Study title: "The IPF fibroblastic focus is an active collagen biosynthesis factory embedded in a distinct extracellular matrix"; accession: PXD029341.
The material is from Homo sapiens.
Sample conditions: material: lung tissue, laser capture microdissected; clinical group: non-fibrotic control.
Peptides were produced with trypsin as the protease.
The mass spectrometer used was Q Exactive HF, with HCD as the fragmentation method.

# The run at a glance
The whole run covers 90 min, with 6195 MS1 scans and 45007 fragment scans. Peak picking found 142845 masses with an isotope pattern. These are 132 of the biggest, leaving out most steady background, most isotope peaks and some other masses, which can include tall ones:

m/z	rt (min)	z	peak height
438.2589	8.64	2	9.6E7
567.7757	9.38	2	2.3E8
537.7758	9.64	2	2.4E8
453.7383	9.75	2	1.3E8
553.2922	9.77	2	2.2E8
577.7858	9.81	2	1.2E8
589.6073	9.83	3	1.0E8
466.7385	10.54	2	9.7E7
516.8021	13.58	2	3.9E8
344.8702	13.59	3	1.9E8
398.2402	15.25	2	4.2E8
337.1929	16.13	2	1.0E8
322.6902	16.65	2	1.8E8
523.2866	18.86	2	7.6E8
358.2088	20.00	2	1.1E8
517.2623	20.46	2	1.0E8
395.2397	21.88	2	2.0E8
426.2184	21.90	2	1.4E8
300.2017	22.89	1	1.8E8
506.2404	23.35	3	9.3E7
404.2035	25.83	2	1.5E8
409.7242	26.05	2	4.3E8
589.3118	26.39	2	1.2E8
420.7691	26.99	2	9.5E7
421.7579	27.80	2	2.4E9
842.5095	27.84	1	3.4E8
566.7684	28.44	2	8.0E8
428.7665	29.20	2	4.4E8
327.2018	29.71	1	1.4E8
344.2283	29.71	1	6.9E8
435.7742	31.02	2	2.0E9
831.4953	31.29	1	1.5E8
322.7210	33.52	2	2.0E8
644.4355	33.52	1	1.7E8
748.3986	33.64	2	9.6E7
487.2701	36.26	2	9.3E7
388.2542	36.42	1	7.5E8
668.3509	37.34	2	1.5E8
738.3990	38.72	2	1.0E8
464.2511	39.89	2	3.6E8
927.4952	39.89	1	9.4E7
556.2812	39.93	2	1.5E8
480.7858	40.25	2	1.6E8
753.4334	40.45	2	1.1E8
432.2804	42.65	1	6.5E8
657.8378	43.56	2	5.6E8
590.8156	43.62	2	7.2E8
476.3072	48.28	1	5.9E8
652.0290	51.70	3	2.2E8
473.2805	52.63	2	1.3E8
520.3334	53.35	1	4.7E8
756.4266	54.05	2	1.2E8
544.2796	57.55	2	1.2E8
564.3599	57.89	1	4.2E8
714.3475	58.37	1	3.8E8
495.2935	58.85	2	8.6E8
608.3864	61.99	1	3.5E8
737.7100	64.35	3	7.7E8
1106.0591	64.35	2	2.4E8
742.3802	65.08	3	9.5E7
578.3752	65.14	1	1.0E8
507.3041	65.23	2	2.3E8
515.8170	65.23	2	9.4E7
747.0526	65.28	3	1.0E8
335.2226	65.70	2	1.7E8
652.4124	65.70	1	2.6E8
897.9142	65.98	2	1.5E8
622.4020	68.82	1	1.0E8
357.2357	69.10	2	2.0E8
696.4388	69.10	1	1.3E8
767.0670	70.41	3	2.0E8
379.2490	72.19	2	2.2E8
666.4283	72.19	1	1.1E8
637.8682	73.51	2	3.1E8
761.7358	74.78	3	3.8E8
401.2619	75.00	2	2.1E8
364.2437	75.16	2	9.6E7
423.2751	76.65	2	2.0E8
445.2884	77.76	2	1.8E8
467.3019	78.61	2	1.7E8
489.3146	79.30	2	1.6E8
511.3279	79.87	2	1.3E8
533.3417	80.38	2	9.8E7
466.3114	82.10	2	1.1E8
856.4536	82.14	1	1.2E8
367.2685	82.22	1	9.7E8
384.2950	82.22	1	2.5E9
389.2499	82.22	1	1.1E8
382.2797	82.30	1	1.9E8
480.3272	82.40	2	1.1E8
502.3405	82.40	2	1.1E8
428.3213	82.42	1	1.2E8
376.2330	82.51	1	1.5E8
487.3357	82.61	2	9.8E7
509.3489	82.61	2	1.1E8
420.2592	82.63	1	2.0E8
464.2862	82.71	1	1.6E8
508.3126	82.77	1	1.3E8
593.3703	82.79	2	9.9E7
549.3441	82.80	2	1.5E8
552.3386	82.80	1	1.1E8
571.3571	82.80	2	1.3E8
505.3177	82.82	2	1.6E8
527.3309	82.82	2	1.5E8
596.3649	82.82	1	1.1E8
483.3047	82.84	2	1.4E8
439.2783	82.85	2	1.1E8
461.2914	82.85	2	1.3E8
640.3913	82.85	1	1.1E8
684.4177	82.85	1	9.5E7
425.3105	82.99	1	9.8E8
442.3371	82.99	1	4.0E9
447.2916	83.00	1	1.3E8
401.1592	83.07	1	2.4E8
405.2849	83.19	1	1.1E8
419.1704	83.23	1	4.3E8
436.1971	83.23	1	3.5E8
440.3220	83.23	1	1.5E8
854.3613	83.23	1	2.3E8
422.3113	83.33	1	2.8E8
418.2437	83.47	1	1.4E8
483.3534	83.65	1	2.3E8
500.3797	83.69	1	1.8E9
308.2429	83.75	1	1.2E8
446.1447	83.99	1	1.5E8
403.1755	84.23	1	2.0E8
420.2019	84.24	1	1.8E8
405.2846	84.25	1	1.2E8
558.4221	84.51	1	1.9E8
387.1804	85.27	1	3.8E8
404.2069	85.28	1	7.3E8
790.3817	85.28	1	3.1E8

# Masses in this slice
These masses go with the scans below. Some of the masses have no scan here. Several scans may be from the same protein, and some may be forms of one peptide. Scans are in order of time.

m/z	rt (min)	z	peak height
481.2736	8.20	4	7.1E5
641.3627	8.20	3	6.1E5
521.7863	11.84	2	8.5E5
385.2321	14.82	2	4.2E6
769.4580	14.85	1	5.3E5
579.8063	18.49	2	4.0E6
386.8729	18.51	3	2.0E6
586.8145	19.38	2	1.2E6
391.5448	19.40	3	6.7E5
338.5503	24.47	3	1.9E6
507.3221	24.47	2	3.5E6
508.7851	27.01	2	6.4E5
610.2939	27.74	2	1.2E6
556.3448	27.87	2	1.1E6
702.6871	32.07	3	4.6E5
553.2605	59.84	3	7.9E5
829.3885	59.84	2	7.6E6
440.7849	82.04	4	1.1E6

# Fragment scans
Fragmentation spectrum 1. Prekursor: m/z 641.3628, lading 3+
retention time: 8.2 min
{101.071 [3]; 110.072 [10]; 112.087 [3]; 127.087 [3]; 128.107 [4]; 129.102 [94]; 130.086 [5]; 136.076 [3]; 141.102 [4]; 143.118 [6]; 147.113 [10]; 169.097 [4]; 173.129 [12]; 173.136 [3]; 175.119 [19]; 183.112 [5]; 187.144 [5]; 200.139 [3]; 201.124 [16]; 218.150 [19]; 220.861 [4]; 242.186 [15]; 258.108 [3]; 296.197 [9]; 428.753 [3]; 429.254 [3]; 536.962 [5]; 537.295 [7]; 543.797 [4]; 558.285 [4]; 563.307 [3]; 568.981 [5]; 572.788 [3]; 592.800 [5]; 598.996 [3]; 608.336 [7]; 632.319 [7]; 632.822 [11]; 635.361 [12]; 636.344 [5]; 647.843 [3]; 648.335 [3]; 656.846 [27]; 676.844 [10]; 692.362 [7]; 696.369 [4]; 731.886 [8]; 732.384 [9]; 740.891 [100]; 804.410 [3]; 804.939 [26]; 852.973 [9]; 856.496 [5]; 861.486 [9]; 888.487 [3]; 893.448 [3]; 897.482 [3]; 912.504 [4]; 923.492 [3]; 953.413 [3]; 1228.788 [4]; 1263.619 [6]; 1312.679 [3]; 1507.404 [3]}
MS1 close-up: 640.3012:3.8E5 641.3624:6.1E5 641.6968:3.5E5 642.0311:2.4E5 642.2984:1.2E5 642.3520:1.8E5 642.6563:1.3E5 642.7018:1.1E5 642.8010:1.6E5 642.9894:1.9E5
Identified fragments: y1 147.113, y2 218.150, y5 558.285, y7 856.496, y7++ 428.753, y9++ 543.797, y11 1312.679, y11++ 656.846, y12++ 692.362, y13++ 740.891, y14++ 804.939, y14+++ 536.962, y15++ 861.486, y16+++ 608.336, b2 201.124, b15++ 852.973, b16++ 888.487, y1-H2O 129.102, y1-NH3 130.086, y2-H2O 200.139, y11-H2O++ 647.843, y11-NH3++ 648.335, y13-H2O++ 731.886, y13-NH3++ 732.384, b2-H2O 183.112, b3-H2O 296.197, a2 173.129, prec-H2O+++ 635.361, internal PA-CO 141.102, internal PA 169.097, internal IK 242.186, imm(Q) 101.071, imm(R-NH3) 112.087, y14+++ isotope 537.295
Call: VTIKPAPETEK[Methyl]RPQDAK
Posterior probability: 85%
From: Complement C3 (C3, P01024)

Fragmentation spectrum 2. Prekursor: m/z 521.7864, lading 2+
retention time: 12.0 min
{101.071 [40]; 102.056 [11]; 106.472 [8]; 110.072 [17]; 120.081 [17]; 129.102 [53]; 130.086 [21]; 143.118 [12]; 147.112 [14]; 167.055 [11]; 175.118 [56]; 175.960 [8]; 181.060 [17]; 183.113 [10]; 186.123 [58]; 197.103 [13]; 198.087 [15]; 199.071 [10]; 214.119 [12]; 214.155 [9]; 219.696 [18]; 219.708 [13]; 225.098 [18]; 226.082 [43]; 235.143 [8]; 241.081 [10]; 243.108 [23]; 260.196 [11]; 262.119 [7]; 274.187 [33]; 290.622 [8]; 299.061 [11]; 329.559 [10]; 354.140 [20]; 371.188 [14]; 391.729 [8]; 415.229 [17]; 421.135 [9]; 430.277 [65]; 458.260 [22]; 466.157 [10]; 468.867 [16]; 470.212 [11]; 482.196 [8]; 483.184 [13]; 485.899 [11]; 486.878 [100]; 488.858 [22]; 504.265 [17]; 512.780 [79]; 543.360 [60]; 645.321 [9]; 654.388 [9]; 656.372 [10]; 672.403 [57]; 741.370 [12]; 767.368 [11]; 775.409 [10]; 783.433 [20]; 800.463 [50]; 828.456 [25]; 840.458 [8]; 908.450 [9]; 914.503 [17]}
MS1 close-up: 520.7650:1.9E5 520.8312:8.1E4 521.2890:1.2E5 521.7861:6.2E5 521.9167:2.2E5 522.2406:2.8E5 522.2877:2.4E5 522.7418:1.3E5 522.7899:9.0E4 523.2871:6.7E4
Identified fragments: y1 175.118, y2 274.187, y3 430.277, y4 543.360, y5 672.403, y6 800.463, y7 914.503, b2 243.108, y5-H2O 654.388, y6-NH3 783.433, y6-H2O++ 391.729, b2-H2O 225.098, b2-NH3 226.082, b3-NH3 354.140, b4-H2O 482.196, b4-NH3 483.184, a1 101.071, prec-H2O++ 512.780, imm(E) 102.056
Call: QNQELK[Formyl]VR
Posterior probability: 90%
From: Complement C3 (C3, P01024)

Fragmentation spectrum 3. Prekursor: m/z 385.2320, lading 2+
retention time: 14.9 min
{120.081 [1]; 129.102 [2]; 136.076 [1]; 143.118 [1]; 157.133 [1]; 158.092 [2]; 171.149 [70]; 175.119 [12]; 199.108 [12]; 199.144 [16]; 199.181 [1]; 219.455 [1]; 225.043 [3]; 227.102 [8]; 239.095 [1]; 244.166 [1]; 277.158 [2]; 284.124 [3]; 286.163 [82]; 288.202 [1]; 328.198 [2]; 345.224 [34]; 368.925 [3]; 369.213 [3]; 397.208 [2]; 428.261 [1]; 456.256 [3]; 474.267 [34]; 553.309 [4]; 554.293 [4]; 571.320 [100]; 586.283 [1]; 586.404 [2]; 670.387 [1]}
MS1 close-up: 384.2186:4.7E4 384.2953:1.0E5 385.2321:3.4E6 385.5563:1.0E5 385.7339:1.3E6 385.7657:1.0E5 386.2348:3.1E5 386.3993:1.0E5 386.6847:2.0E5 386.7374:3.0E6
Identified fragments: y1 175.119, y2 288.202, y3 345.224, y4 474.267, y5 571.320, y5++ 286.163, y6 670.387, b2 199.144, y1-NH3 158.092, y3-NH3 328.198, y4-H2O 456.256, y5-H2O 553.309, y5-NH3 554.293, y5-H2O++ 277.158, a2 171.149, internal PE-CO 199.108, internal PE 227.102, internal PEG 284.124, internal PEGI 397.208
Call: VVPEGIR
Posterior probability: 99%
From: Complement C3 (C3, P01024)

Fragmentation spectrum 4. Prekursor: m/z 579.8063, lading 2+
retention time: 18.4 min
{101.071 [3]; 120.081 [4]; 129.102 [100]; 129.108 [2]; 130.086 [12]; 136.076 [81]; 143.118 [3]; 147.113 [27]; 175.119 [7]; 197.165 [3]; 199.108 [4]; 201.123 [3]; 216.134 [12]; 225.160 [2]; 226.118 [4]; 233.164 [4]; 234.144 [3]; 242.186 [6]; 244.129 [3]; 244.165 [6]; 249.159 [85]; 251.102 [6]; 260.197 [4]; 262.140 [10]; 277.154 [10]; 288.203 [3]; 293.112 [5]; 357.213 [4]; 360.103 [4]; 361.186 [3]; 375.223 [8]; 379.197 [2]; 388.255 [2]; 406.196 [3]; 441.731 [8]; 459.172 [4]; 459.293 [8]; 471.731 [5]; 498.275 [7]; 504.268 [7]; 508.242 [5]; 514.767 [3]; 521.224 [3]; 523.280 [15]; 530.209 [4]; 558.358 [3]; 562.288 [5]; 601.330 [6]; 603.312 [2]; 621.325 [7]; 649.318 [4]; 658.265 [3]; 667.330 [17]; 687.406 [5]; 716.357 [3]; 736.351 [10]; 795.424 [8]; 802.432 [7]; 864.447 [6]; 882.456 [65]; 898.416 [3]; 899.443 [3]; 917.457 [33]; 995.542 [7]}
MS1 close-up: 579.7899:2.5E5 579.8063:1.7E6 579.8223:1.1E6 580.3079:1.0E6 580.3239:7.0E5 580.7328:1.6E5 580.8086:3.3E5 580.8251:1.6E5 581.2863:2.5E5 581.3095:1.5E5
Identified fragments: y1 147.113, y2 262.140, y3 375.223, y4 504.268, y5 667.330, y6 795.424, y7 882.456, y7++ 441.731, y8 995.542, y8++ 498.275, b2 277.154, y1-H2O 129.102, y1-NH3 130.086, y2-H2O 244.129, y3-H2O 357.213, y5-H2O 649.318, y7-H2O 864.447, a2 249.159, internal IS 201.123, internal SK 216.134, internal YE 293.112, internal SKY-H2O 361.186, internal SKY 379.197, internal YEL 406.196, internal SKYE 508.242, internal YELD 521.224, imm(Y) 136.076
Call: YISKYELDK
Posterior probability: 99%
From: Complement C3 (C3, P01024)
Probable second peptide in the scan: LKDDEVAQLK (2+, m/z 579.82): b2 242.186, y2 260.197, y3 388.255, y4 459.293, y5 558.358, y6 687.406, y7 802.432, b8 899.443, y8 917.457

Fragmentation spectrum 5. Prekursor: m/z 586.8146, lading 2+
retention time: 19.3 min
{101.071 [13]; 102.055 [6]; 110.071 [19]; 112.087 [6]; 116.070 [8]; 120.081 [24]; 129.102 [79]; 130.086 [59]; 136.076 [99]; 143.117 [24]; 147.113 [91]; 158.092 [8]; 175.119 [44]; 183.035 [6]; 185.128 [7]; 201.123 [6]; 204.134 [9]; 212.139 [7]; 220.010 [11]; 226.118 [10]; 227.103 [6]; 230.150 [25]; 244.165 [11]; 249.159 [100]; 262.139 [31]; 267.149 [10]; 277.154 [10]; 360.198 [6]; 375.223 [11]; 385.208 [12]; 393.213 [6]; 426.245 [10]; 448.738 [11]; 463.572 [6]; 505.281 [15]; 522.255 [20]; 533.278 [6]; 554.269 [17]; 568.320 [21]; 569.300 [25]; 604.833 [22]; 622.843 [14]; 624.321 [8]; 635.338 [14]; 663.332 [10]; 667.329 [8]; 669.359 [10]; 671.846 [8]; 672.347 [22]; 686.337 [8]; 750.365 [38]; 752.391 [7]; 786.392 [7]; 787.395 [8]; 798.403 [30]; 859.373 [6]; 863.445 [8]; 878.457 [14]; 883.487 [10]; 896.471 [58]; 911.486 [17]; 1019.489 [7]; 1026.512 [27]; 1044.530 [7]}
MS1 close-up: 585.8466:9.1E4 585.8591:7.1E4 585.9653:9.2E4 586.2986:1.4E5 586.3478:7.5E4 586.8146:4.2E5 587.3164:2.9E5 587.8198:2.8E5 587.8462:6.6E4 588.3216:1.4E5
Relative to scan 4, the neutral mass is about 14.02 Da heavier. Shared peaks include scan 4's b2, y1, y2, y3 and y5. Moved by the same mass, divided by the ion's charge: that scan's y7 to 896.471, y7++ to 448.738, y8++ to 505.281.
Identified fragments: y1 147.113, y2 262.139, y3 375.223, y5 667.329, y7 896.471, y7++ 448.738, y8++ 505.281, b2 277.154, b5 669.359, b6 798.403, b7 911.486, b8 1026.512, y1-H2O 129.102, y1-NH3 130.086, y7-H2O 878.457, a2 249.159, a7 883.487, internal IS 201.123, internal SK[Methyl]-H2O 212.139, internal SK[Methyl] 230.150, internal SK[Methyl]Y 393.213, internal SK[Methyl]YE 522.255, imm(E) 102.055, imm(Y) 136.076
Call: YISK[Methyl]YELDK
Posterior probability: 85%
From: Complement C3 (C3, P01024)

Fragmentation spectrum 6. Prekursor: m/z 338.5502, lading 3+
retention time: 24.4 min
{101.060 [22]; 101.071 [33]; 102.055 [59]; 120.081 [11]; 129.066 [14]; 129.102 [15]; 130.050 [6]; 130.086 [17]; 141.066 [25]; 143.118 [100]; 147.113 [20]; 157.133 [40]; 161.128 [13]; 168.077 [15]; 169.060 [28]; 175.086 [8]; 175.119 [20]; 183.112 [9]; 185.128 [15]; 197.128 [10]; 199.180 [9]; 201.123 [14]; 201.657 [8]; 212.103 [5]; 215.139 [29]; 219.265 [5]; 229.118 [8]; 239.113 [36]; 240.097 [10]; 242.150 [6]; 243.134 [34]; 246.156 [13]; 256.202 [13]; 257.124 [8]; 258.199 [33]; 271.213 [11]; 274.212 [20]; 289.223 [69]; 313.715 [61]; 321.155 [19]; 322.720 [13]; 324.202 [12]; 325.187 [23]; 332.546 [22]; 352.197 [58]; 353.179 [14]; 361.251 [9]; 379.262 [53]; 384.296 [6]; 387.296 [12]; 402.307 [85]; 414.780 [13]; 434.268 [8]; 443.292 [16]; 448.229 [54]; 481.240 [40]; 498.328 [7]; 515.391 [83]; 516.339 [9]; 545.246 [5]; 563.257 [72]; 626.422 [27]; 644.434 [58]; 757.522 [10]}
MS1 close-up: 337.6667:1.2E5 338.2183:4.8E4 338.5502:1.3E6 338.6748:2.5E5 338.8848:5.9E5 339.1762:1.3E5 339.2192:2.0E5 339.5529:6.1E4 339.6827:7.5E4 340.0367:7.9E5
Identified fragments: y1 147.113, y2 289.223, y3 402.307, y3++ 201.657, y4 515.391, y4++ 258.199, y5 644.434, y5++ 322.720, y6 757.522, y6++ 379.262, y7++ 414.780, y8++ 443.292, b3 257.124, b8++ 434.268, y1-H2O 129.102, y1-NH3 130.086, y2-H2O 271.213, y3-H2O 384.296, y5-H2O 626.422, y5-H2O++ 313.715, b2-H2O 168.077, b2-NH3 169.060, b3-H2O 239.113, b3-NH3 240.097, b4-H2O 352.197, b4-NH3 353.179, b5-H2O 481.240, a1 101.071, prec-H2O+++ 332.546, internal GA 129.066, internal AL-CO 157.133, internal AL 185.128, internal LE-CO 215.139, internal GAL 242.150, internal LE 243.134, internal IK[Methyl] 256.202, internal ELIK[Methyl] 498.328, imm(E) 102.055
Call: QGALELIK[Methyl]K
Posterior probability: 90%
From: Complement C3 (C3, P01024)

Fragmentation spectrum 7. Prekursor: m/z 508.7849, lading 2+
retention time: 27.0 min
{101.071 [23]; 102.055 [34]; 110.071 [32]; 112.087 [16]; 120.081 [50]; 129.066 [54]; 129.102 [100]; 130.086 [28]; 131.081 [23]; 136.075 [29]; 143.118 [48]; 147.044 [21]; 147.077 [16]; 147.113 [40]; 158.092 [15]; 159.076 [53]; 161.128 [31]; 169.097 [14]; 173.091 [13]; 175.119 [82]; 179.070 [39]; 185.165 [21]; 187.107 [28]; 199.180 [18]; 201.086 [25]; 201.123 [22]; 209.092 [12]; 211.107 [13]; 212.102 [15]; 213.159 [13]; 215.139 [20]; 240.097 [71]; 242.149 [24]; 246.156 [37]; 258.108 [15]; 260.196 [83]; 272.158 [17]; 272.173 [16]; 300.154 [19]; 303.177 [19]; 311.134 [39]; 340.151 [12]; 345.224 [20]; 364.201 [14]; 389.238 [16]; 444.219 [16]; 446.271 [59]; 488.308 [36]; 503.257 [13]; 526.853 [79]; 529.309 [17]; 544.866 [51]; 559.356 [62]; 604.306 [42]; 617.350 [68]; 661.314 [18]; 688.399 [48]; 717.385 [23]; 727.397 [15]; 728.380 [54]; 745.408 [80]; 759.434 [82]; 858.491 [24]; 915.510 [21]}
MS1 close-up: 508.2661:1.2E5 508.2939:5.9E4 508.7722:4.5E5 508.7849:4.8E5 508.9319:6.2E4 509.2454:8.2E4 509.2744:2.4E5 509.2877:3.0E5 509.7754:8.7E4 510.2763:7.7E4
Identified fragments: y1 147.113, y3 389.238, y4 488.308, y5 617.350, y6 745.408, y7 858.491, y8 915.510, b2 159.076, b3 272.158, y1-H2O 129.102, y1-NH3 130.086, y6-H2O 727.397, y6-NH3 728.380, y6-H2O++ 364.201, a2 131.081, imm(Q) 101.071, imm(E) 102.055
Call: TGLQEVE[Methyl]VK
Posterior probability: 30%
Lower-ranked matches: TGLQEVEVK[Methyl], probability 20%
Localization is not certain.
From: Complement C3 (C3, P01024), if the peptide is right

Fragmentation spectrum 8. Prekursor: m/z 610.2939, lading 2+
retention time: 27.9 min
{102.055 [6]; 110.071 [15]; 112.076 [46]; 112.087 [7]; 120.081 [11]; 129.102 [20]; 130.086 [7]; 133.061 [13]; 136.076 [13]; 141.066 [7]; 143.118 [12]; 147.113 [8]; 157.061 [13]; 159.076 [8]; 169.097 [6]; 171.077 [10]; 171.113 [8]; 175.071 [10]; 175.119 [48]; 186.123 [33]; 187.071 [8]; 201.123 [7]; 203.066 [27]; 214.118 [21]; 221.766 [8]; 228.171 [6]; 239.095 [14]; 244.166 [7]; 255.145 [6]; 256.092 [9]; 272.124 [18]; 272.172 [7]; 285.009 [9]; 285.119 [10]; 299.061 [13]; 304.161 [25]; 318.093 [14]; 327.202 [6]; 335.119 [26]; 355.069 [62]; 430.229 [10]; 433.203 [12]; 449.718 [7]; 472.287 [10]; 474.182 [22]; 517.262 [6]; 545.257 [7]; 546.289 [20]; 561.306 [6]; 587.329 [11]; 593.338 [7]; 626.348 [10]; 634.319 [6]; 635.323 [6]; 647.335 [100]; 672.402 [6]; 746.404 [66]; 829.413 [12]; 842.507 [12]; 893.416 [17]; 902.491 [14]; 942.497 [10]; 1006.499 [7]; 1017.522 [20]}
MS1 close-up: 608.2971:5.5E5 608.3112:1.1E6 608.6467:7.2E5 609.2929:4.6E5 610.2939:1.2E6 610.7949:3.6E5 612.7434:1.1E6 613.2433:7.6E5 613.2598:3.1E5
Identified fragments: y1 175.119, y2 304.161, y3 433.203, y4 546.289, y5 647.335, y6 746.404, y7 902.491, y8 1017.522, b2 203.066, b3 318.093, b4 474.182, a2 175.071, imm(E) 102.055, imm(R-NH3) 112.087
Call: SDDK[Formyl]VTLEER
Posterior probability: 90%
From: Complement C3 (C3, P01024)

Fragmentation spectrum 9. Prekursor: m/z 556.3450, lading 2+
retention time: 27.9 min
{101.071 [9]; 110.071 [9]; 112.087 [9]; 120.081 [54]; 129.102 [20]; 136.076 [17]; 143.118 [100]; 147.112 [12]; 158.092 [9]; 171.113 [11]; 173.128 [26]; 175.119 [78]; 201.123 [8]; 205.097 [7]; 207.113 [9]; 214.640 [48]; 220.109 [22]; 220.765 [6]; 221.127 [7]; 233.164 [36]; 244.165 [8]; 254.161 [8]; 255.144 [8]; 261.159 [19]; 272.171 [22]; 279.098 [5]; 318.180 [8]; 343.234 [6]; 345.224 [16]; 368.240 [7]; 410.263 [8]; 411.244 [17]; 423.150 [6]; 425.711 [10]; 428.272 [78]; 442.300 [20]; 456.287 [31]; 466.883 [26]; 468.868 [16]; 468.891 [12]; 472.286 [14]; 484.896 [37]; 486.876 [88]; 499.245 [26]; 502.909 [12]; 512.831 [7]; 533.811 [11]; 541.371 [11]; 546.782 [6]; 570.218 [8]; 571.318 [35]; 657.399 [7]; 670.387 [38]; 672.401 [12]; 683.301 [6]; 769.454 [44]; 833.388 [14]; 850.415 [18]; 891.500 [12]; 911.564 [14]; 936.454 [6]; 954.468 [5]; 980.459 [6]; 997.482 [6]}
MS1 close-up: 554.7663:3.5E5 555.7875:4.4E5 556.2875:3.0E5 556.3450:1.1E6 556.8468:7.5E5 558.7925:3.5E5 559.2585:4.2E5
Relative to scan 3, the neutral mass is about 342.23 Da heavier. Shared peaks include scan 3's y1, y3, y5 and y6. Shifted by that mass: scan 3's b2 to 541.371 (b5 here).
Identified fragments: y1 175.119, y3 345.224, y5 571.318, y6 670.387, y7 769.454, y8 911.564, y8++ 456.287, y9++ 512.831, b2 201.123, b3 343.234, b4 442.300, b5 541.371, y1-NH3 158.092, a2 173.128, imm(R-NH3) 112.087
Call: SLK[Methyl]VVPEGIR
Posterior probability: 90%
From: Complement C3 (C3, P01024)

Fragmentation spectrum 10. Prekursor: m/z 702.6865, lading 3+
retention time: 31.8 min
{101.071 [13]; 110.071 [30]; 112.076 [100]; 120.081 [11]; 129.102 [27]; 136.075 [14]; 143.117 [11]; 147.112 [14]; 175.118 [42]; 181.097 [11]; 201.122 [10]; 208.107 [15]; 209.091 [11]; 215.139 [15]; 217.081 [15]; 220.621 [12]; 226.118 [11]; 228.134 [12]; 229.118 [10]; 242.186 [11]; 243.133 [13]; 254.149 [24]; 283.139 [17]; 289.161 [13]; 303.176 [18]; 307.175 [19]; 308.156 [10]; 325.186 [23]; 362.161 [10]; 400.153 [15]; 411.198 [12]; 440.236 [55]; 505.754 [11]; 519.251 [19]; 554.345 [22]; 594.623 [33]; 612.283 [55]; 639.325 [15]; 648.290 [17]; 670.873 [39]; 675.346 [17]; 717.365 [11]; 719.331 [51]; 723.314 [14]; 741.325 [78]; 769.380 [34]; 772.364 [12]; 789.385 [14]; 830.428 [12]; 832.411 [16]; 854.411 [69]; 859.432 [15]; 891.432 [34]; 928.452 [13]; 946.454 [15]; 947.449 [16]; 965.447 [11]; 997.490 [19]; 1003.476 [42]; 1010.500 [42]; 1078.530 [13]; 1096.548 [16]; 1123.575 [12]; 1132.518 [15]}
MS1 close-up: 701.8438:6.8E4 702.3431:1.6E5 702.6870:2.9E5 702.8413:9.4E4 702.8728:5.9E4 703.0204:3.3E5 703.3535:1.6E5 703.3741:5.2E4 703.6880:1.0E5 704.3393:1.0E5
Identified fragments: y1 175.118, y3 303.176, y4 440.236, y4++ 220.621, y6 612.283, y7 741.325, y8 854.411, y9 1010.500, y9++ 505.754, y10 1123.575, y16++ 891.432, y16+++ 594.623, b2 226.118, b3 325.186, b10 1096.548, y7-H2O 723.314, y7-H2O++ 362.161, y16-CH4SO++ 859.432, b2-H2O 208.107, b2-NH3 209.091, b3-H2O 307.175, b3-NH3 308.156, b7-H2O 717.365, b9-H2O 965.447, b10-H2O 1078.530, a1 101.071, internal TL 215.139, internal IE 243.133, internal VPG 254.149, internal PGQ 283.139, internal PGQQ 411.198, imm(H) 110.071
Call: QPVPGQQM[Oxidation]TLK[Formyl]IEGDHGAR
Posterior probability: 60%
Lower-ranked matches: QPVP[Oxidation]GQQMTLK[Formyl]IEGDHGAR, probability 30%
Localization is not certain.
From: Complement C3 (C3, P01024)

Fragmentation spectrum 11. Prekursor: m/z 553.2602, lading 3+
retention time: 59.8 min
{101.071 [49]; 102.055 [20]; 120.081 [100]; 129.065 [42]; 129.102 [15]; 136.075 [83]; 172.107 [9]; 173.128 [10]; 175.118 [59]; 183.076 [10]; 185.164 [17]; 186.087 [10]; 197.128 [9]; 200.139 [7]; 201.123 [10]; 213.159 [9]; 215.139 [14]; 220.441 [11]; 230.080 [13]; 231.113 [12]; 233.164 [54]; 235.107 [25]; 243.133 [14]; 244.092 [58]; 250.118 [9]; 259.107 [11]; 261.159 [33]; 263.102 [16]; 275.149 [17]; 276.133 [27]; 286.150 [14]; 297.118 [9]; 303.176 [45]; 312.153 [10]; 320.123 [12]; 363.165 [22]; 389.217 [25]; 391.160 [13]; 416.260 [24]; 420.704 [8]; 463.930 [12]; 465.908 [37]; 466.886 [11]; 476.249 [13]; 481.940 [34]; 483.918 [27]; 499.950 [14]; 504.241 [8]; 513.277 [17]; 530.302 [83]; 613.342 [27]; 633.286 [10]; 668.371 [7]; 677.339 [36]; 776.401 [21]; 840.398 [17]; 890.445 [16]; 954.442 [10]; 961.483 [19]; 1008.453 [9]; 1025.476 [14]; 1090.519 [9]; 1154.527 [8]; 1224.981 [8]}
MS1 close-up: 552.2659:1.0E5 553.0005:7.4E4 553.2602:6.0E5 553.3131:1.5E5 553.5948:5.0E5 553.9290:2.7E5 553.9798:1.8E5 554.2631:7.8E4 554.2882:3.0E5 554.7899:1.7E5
Identified fragments: y1 175.118, y2 303.176, y3 416.260, y4 530.302, y5 677.339, y6 840.398, y6++ 420.704, y7 954.442, y8 1025.476, y9 1154.527, b2 129.065, b3 244.092, b4 391.160, b5 504.241, b6 633.286, y2-NH3 286.150, y4-NH3 513.277, y5-CH4SO 613.342, y6-CH4SO 776.401, y7-CH4SO 890.445, y8-CH4SO 961.483, y8-NH3 1008.453, y9-CH4SO 1090.519, a2 101.071, a4 363.165, a5 476.249, internal AN 186.087, internal LE-CO 215.139, internal FL-CO 233.164, internal DF-CO 235.107, internal LE 243.133, internal FL 261.159, internal DF 263.102, internal GDF 320.123, imm(E) 102.055, imm(F) 120.081, imm(Y) 136.075
Call: AGDFLEANYM[Oxidation]NLQR
Posterior probability: 99%
From: Complement C3 (C3, P01024)

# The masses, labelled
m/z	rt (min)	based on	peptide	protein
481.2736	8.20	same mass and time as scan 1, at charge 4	VTIKPAPETEK[Methyl]RPQDAK	C3
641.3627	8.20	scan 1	VTIKPAPETEK[Methyl]RPQDAK	C3
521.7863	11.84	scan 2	QNQELK[Formyl]VR	C3
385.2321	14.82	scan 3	VVPEGIR	C3
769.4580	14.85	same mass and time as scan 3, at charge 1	VVPEGIR	C3
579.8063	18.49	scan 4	YISKYELDK	C3
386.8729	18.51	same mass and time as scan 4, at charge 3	YISKYELDK	C3
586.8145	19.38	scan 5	YISK[Methyl]YELDK	C3
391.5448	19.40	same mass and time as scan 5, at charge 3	YISK[Methyl]YELDK	C3
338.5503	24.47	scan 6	QGALELIK[Methyl]K	C3
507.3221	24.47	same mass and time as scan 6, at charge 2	QGALELIK[Methyl]K	C3
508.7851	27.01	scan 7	TGLQEVE[Methyl]VK (only a guess)	C3, if the peptide is right
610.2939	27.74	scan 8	SDDK[Formyl]VTLEER	C3
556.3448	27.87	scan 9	SLK[Methyl]VVPEGIR	C3
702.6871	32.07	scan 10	QPVPGQQM[Oxidation]TLK[Formyl]IEGDHGAR (site uncertain)	C3
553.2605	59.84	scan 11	AGDFLEANYM[Oxidation]NLQR	C3
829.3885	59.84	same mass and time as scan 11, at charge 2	AGDFLEANYM[Oxidation]NLQR	C3
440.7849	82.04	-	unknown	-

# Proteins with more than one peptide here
- Scans 1, 2, 3, 4, 5, 6, 8, 9, 10 and 11: 9 peptides of Complement C3 (C3, P01024). These scans cover residues 574-592, 856-863, 928-937, 1043-1051, 1172-1185, 1365-1381, 1428-1436 and 1523-1532 of its 1663 residues. Scan 7 may belong here too.